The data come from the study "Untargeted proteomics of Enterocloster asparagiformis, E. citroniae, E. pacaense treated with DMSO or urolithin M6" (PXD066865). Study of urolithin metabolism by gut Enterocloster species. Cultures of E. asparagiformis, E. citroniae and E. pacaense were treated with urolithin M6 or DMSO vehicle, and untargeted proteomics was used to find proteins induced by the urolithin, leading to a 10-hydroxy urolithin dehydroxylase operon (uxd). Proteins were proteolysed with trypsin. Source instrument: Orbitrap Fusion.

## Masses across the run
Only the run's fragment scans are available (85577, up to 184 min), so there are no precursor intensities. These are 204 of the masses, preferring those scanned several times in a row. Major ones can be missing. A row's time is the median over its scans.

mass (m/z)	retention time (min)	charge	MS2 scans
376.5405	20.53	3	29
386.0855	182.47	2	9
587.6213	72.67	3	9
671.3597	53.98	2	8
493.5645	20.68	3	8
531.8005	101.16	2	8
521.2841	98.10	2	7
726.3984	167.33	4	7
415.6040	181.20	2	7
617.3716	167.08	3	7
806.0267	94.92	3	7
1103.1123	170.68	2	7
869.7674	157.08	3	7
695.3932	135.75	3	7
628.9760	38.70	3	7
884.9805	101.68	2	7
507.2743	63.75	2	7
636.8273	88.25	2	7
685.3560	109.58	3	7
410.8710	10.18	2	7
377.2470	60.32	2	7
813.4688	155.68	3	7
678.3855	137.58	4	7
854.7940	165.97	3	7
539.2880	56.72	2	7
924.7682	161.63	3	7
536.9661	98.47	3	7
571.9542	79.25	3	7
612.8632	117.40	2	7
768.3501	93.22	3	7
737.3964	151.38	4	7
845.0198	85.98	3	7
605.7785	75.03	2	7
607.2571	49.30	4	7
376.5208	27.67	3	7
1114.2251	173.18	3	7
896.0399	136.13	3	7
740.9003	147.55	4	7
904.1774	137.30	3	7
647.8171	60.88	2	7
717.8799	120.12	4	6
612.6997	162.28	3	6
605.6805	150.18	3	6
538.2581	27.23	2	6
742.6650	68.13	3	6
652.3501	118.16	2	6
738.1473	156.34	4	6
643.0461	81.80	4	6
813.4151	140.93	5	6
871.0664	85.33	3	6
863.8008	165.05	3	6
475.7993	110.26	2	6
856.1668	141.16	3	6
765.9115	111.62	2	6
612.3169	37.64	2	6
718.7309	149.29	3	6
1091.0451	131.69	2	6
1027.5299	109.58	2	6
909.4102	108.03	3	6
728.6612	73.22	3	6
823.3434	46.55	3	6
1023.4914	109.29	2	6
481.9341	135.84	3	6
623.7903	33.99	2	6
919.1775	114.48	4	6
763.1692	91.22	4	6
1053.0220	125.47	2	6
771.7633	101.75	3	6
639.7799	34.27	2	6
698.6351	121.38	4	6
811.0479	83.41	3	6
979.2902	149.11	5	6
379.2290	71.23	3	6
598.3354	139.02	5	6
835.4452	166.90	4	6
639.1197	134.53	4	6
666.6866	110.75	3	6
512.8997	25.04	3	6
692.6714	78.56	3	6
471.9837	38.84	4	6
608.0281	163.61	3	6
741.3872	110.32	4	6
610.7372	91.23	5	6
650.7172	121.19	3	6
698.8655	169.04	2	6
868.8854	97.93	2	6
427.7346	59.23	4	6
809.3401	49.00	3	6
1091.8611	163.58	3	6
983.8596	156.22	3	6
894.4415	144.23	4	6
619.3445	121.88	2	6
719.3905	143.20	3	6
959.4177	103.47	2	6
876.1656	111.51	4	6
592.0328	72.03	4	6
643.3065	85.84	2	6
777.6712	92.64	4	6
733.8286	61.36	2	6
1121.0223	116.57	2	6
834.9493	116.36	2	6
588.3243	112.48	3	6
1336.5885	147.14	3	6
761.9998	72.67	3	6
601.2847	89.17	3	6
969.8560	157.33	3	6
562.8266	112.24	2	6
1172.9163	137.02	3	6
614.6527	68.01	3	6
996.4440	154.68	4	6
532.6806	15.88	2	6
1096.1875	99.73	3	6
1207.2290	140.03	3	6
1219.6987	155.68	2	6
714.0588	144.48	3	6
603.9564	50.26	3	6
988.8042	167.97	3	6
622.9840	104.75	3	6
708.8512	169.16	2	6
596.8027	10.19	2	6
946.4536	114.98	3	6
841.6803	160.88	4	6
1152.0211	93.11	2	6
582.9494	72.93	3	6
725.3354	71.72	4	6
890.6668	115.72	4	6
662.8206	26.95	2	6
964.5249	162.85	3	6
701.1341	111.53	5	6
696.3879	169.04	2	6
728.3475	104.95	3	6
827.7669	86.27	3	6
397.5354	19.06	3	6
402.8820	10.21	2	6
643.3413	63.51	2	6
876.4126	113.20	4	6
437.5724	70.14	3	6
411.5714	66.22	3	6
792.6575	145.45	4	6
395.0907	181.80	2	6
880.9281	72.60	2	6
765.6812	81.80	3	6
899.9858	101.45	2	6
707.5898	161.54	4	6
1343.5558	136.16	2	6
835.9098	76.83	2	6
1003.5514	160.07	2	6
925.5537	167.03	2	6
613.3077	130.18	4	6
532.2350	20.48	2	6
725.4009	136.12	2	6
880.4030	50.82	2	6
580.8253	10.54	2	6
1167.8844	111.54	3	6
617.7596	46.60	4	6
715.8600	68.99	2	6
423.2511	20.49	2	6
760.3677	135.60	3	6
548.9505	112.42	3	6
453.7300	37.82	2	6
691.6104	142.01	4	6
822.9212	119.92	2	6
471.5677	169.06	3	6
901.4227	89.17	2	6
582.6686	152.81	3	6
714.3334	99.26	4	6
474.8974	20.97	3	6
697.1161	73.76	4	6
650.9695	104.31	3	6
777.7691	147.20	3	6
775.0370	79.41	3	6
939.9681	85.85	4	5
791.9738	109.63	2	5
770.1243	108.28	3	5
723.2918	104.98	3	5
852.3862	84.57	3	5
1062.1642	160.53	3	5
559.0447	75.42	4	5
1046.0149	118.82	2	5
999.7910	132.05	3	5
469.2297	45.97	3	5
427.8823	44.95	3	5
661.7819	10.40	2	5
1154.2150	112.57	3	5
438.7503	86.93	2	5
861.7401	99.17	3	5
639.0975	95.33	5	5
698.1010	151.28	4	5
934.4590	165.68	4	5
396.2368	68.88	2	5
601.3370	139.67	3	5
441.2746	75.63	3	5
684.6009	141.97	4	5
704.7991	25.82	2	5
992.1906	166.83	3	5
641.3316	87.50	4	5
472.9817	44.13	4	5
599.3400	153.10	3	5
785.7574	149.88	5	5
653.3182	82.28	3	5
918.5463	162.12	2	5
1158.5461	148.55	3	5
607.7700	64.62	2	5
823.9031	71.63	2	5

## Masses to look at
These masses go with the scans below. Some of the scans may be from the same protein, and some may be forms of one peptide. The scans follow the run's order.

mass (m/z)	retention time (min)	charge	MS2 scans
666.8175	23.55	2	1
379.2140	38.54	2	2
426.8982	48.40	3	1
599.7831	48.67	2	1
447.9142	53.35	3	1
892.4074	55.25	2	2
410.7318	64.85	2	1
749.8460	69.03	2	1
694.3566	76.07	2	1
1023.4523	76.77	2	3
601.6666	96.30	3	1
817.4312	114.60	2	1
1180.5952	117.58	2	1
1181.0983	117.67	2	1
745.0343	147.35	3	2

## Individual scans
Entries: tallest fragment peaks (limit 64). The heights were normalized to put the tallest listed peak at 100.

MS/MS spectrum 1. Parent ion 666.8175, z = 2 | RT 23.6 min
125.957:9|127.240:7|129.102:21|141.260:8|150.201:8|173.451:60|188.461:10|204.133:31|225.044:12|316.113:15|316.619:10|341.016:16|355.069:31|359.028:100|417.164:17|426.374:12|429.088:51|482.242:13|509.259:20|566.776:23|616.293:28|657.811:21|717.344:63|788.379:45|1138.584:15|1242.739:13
Peptide: AEDTKAPESAEGK, 0.99
Peak identities:
204.133  y(2)
717.344  y(7)
788.379  y(8)
509.259  y(10)^2
566.776  y(11)^2
316.113  b(3)
417.164  b(4)
616.293  b(6)
129.102  y(1)-H2O
657.811  precursor-H2O^2

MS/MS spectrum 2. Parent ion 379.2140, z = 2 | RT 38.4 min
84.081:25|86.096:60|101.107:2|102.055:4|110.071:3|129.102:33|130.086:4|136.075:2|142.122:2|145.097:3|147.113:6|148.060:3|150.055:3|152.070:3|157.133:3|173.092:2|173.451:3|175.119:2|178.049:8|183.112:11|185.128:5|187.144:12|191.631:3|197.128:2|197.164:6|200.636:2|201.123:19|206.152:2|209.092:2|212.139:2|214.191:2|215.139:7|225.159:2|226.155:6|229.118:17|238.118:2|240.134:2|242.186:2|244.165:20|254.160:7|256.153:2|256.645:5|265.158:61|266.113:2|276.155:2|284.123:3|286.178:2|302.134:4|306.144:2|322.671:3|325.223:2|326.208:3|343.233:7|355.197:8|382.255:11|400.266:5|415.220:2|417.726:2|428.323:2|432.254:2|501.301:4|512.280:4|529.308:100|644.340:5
Peptide: unassigned

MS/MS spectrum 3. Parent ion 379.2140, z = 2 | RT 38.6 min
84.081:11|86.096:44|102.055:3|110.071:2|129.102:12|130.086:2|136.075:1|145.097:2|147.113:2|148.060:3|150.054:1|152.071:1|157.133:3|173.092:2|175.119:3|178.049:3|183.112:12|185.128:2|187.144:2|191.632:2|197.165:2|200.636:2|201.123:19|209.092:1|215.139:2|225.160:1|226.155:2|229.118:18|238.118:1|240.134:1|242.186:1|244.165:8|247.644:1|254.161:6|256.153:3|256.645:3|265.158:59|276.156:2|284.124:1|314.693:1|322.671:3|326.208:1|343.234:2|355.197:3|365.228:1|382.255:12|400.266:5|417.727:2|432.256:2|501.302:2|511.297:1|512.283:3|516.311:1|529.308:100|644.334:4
Peptide: unknown

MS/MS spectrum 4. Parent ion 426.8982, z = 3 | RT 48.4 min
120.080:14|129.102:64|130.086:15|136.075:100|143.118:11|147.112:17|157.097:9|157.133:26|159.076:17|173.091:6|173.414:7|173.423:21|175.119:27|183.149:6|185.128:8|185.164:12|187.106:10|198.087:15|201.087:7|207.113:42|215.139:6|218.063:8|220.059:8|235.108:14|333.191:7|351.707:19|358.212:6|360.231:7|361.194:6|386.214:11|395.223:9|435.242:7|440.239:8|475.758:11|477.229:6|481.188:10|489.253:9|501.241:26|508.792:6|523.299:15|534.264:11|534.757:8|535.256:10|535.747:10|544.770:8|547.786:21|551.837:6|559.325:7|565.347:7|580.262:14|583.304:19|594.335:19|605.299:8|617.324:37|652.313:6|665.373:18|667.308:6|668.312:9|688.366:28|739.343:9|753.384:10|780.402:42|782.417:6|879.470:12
Peptide: LAGSAVDAAYGRK, 0.99
Peak identities:
147.112  y(1)
360.231  y(3)
523.299  y(4)
594.335  y(5)
665.373  y(6)
333.191  y(6)^2
780.402  y(7)
879.470  y(8)
440.239  y(8)^2
475.758  y(9)^2
547.786  y(11)^2
583.304  y(12)^2
185.128  b(2)
129.102  y(1)-H2O
130.086  y(1)-NH3
157.133  a(2)
136.075  immonium Y

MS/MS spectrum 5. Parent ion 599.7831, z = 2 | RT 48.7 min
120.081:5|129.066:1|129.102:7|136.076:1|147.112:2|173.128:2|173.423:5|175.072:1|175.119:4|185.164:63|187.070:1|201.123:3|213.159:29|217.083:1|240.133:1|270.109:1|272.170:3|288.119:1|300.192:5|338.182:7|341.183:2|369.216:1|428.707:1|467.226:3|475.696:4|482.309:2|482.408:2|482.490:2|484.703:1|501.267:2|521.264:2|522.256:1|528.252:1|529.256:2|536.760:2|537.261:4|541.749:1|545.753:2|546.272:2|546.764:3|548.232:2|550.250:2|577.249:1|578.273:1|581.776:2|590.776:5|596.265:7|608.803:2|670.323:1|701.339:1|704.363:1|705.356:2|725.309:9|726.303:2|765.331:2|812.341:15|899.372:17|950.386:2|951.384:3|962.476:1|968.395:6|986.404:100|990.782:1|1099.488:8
Peptide: VLSSSEEEYR, 0.99
Peak identities:
175.119  y(1)
338.182  y(2)
467.226  y(3)
596.265  y(4)
725.309  y(5)
812.341  y(6)
899.372  y(7)
986.404  y(8)
1099.488  y(9)
550.250  y(9)^2
213.159  b(2)
300.192  b(3)
968.395  y(8)-H2O
484.703  y(8)-H2O^2
369.216  b(4)-H2O
185.164  a(2)
590.776  precursor-H2O^2
173.128  int(LS-CO)
175.072  int(SS)
201.123  int(LS)
217.083  int(SE)
136.076  immonium Y

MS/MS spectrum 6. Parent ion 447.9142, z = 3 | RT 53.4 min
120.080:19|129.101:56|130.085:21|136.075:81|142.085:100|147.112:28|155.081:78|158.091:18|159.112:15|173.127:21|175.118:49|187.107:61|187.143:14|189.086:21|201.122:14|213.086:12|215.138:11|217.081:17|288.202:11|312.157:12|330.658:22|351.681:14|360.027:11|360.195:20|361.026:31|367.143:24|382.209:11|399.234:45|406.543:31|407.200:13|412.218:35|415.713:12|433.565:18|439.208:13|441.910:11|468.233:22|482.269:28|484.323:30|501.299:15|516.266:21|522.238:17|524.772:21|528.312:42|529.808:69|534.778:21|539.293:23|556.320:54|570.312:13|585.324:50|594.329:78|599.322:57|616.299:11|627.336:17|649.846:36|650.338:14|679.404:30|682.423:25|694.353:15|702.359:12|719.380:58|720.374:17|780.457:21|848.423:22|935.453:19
Peptide: unknown

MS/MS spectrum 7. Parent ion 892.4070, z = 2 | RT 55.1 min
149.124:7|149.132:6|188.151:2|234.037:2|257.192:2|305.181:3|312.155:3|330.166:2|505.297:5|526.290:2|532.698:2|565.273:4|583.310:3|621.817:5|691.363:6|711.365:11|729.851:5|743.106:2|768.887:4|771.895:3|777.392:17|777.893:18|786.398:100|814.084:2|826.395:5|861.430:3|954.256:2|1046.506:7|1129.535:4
Peptide: unknown

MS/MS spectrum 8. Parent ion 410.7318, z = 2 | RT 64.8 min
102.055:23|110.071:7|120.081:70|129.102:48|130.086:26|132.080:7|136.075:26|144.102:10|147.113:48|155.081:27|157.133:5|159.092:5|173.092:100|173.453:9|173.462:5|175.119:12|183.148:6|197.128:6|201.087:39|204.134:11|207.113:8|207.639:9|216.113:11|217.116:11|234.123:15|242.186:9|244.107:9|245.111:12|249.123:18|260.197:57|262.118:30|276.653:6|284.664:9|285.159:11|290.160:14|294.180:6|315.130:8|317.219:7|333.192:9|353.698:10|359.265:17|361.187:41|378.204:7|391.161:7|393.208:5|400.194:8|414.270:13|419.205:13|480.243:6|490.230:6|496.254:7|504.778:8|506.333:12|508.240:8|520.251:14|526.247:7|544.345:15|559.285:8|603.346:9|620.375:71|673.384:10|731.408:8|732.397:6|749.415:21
Peptide: AENFVLK, 0.98
Peak identities:
147.113  y(1)
260.197  y(2)
359.265  y(3)
506.333  y(4)
620.375  y(5)
749.415  y(6)
201.087  b(2)
315.130  b(3)
129.102  y(1)-H2O
130.086  y(1)-NH3
242.186  y(2)-H2O
603.346  y(5)-NH3
731.408  y(6)-H2O
732.397  y(6)-NH3
173.092  a(2)
234.123  int(NF-CO)
262.118  int(NF)
361.187  int(NFV)
391.161  int(ENF)
490.230  int(ENFV)
102.055  immonium E
120.081  immonium F

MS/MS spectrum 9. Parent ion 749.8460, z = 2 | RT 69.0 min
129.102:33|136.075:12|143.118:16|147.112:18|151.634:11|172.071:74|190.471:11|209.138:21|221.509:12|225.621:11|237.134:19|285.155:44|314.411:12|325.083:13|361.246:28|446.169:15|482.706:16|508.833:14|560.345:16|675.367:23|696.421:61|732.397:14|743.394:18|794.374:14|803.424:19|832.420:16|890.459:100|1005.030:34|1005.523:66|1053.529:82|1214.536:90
Peptide: GNIC[+58.0055]YSQDAQTLK, 0.90
Peak identities:
147.112  y(1)
361.246  y(3)
560.345  y(5)
675.367  y(6)
803.424  y(7)
890.459  y(8)
1053.529  y(9)
1214.536  y(10)
172.071  b(2)
285.155  b(3)
446.169  b(4)
129.102  y(1)-H2O
325.083  int(C[+58.0055]Y)
136.075  immonium Y

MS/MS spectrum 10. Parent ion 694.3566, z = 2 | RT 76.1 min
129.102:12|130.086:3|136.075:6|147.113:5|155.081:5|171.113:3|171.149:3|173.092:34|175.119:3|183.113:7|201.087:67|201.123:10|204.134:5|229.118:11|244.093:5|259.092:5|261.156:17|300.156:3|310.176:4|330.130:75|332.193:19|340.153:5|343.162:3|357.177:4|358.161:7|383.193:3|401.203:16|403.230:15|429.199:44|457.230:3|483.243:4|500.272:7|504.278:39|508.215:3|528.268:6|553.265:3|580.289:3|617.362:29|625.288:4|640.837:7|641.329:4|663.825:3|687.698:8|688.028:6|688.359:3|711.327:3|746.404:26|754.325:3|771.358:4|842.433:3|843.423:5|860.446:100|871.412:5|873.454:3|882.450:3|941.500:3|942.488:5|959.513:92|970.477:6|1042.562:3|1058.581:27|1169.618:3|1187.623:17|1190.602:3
Peptide: AEEVVNEITAAGGK, 0.99
Peak identities:
147.113  y(1)
204.134  y(2)
261.156  y(3)
332.193  y(4)
403.230  y(5)
504.278  y(6)
617.362  y(7)
746.404  y(8)
860.446  y(9)
959.513  y(10)
1058.581  y(11)
1187.623  y(12)
201.087  b(2)
330.130  b(3)
429.199  b(4)
528.268  b(5)
771.358  b(7)
129.102  y(1)-H2O
130.086  y(1)-NH3
842.433  y(9)-H2O
843.423  y(9)-NH3
941.500  y(10)-H2O
942.488  y(10)-NH3
1169.618  y(12)-H2O
625.288  b(6)-NH3
754.325  b(7)-NH3
173.092  a(2)
401.203  a(4)
500.272  a(5)
201.123  int(EV-CO)
229.118  int(EV)
244.093  int(NE)
259.092  int(EE)
343.162  int(VNE)
357.177  int(NEI)
358.161  int(EEV)
457.230  int(EEVV)

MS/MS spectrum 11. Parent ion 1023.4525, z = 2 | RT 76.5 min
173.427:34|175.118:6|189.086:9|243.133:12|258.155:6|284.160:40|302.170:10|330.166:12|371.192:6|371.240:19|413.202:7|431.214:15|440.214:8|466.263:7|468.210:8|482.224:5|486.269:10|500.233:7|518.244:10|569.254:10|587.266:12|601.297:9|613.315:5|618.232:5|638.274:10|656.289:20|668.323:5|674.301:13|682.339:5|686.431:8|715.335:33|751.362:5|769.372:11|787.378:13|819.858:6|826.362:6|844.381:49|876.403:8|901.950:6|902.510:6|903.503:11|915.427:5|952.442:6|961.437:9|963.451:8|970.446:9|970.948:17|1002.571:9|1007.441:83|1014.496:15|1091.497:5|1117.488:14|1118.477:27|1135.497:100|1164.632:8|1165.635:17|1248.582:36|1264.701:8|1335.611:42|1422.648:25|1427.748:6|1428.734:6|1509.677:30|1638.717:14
Peptide: no confident match

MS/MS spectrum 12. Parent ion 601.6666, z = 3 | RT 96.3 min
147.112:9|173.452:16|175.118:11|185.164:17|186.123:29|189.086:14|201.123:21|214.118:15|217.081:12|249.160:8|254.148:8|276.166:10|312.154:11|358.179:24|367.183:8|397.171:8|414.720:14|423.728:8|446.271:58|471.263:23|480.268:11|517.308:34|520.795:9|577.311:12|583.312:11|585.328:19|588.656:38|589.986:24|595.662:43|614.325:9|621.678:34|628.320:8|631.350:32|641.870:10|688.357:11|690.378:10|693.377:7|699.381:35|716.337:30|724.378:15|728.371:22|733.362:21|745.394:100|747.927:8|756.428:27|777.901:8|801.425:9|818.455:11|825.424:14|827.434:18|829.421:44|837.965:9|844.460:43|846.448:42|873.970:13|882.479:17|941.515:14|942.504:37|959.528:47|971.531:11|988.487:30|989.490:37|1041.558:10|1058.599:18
Peptide: QYGRLDILVNNAGITR, 0.99
Peak identities:
175.118  y(1)
276.166  y(2)
446.271  y(4)
517.308  y(5)
631.350  y(6)
745.394  y(7)
844.460  y(8)
756.428  y(14)^2
837.965  y(15)^2
733.362  b(6)
367.183  b(6)^2
846.448  b(7)
423.728  b(7)^2
959.528  b(8)
480.268  b(8)^2
1058.599  b(9)
186.123  y(3)-H2O^2
614.325  y(6)-NH3
728.371  y(7)-NH3
827.434  y(8)-NH3
747.927  y(14)-NH3^2
716.337  b(6)-NH3
358.179  b(6)-H2O^2
829.421  b(7)-NH3
414.720  b(7)-H2O^2
941.515  b(8)-H2O
942.504  b(8)-NH3
471.263  b(8)-H2O^2
520.795  b(9)-H2O^2
818.455  a(7)
595.662  precursor-H2O^3
Apparently also in the isolation window: NVYTFGPTFR (2+, m/z 601.30): b(2) 214.118, y(5) 577.311, y(6) 724.378, y(7) 825.424, y(8) 988.487

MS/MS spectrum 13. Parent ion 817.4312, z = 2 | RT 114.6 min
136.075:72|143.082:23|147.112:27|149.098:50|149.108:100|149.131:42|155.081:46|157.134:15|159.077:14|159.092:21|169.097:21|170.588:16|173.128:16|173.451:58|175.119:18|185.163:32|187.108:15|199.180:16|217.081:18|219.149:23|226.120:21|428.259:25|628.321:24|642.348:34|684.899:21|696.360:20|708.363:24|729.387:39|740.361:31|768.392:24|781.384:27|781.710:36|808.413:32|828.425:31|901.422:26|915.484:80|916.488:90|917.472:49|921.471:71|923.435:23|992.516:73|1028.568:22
Peptide: VGLGTDVAGGVGESIFR, 0.80
Peak identities:
175.119  y(1)
708.363  y(6)
921.471  y(9)
992.516  y(10)
428.259  b(5)
642.348  b(7)
808.413  precursor-H2O^2

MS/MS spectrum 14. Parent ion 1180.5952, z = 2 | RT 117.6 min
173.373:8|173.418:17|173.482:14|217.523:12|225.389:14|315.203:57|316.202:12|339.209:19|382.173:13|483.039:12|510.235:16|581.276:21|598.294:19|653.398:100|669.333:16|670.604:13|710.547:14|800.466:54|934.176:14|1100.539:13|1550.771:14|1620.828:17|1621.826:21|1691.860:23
Peptide: AAAQANAAAADDTSAFIFPQIPAK, 0.90
Peak identities:
315.203  y(3)
653.398  y(6)
800.466  y(7)
1620.828  y(15)
1691.860  y(16)
598.294  b(7)
669.333  b(8)
510.235  b(6)-NH3
1621.826  y(15) isotope

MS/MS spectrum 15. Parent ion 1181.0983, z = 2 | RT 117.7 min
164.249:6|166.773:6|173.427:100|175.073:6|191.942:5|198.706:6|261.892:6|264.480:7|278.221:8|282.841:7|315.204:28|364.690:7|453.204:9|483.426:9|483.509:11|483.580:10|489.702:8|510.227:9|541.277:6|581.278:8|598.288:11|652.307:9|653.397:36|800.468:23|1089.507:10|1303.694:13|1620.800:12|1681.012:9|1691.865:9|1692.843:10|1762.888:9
Peptide: AAAQANAAAADDTSAFIFPQIPAK via the M+1 peak, 0.90
Peak identities:
315.204  y(3)
653.397  y(6)
800.468  y(7)
1620.800  y(15)
1691.865  y(16)
1762.888  y(17)
598.288  b(7)
510.227  b(6)-NH3
581.278  b(7)-NH3
652.307  b(8)-NH3

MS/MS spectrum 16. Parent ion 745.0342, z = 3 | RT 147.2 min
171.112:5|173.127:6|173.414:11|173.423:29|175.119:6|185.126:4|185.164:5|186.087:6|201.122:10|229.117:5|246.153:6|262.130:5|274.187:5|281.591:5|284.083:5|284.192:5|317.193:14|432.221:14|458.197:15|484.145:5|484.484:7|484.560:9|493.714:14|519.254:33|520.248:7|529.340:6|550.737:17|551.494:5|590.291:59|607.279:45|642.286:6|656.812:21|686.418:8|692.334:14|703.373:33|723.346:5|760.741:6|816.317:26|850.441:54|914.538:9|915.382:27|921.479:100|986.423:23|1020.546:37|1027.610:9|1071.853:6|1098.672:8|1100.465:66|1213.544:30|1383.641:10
Peptide: HFGETEDVANLVAFLASDAAR, 0.99
Peak identities:
175.119  y(1)
246.153  y(2)
317.193  y(3)
432.221  y(4)
519.254  y(5)
590.291  y(6)
703.373  y(7)
850.441  y(8)
921.479  y(9)
1020.546  y(10)
816.317  b(7)
915.382  b(8)
458.197  b(8)^2
986.423  b(9)
493.714  b(9)^2
1100.465  b(10)
550.737  b(10)^2
1213.544  b(11)
607.279  b(11)^2
656.812  b(12)^2
1383.641  b(13)
692.334  b(13)^2
171.112  int(VA)
186.087  int(AN)

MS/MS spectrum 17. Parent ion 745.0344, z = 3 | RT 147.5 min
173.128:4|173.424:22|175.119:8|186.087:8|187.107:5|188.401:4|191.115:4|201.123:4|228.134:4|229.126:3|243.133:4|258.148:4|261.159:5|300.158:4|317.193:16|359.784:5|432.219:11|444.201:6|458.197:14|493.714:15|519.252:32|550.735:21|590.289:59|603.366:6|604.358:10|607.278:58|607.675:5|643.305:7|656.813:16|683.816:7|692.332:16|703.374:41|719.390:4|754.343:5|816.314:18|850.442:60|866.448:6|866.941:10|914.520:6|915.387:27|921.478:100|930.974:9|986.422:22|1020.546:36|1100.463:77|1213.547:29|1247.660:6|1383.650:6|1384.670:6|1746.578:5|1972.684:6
Same precursor as scan 16 and at about the same time. Recurring here: that scan's y(3), y(4), y(5), y(6), y(7), y(8), y(9) and y(10).
Peptide: HFGETEDVANLVAFLASDAAR, 0.99
Peak identities:
175.119  y(1)
317.193  y(3)
432.219  y(4)
519.252  y(5)
590.289  y(6)
703.374  y(7)
850.442  y(8)
921.478  y(9)
1020.546  y(10)
816.314  b(7)
915.387  b(8)
458.197  b(8)^2
986.422  b(9)
493.714  b(9)^2
1100.463  b(10)
550.735  b(10)^2
1213.547  b(11)
607.278  b(11)^2
656.813  b(12)^2
1383.650  b(13)
692.332  b(13)^2
229.126  y(2)-NH3
683.816  b(13)-NH3^2
186.087  int(AN)
228.134  int(NL)
261.159  int(FL)

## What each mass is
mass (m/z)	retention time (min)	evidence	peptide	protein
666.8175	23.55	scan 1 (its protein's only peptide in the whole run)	AEDTKAPESAEGK	Substrate-binding domain-containing protein (A0ABV1DB28) (rests on one peptide)
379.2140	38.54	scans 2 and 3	not assigned	-
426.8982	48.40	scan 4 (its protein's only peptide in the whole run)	LAGSAVDAAYGRK	Stage 0 sporulation protein A homolog (A0ABV1DCH4) (rests on one peptide)
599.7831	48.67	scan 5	VLSSSEEEYR	Na+/glutamate symporter (A0ABV1DBV4)
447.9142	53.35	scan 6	not assigned	-
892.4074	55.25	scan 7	not assigned	-
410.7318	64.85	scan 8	AENFVLK	Amidohydrolase family protein (A0A3E2VKA6)
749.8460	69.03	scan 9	GNIC[+58.0055]YSQDAQTLK	Amidohydrolase family protein (A0A3E2VKA6)
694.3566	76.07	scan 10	AEEVVNEITAAGGK	fabG
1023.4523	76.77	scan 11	not assigned	-
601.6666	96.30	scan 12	QYGRLDILVNNAGITR	fabG
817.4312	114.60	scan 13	VGLGTDVAGGVGESIFR (uncertain)	Amidohydrolase family protein (A0A3E2VKA6), if the peptide is right
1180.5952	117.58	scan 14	AAAQANAAAADDTSAFIFPQIPAK	Na+/glutamate symporter (A0ABV1DBV4)
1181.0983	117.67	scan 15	AAAQANAAAADDTSAFIFPQIPAK via the M+1 peak	Na+/glutamate symporter (A0ABV1DBV4)
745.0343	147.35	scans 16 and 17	HFGETEDVANLVAFLASDAAR	fabG

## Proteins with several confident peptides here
- Scans 5, 14 and 15: 2 peptides of Na+/glutamate symporter (WMQ36_16790, A0ABV1DBV4, Enterocloster hominis). These scans cover residues 223-246 and 389-398 of its 433 residues.
- Scans 8 and 9: 2 peptides of Amidohydrolase family protein (ABID13_000527, A0A3E2VKA6, Enterocloster citroniae). These scans cover residues 2-21 of its 424 residues. Scan 13 may belong here too.
- Scans 10, 12, 16 and 17: 3 peptides of 3-oxoacyl-[acyl-carrier-protein] reductase (fabG, C0CVZ2, [Clostridium] asparagiforme). These scans cover residues 42-55, 79-94 and 211-231 of its 246 residues.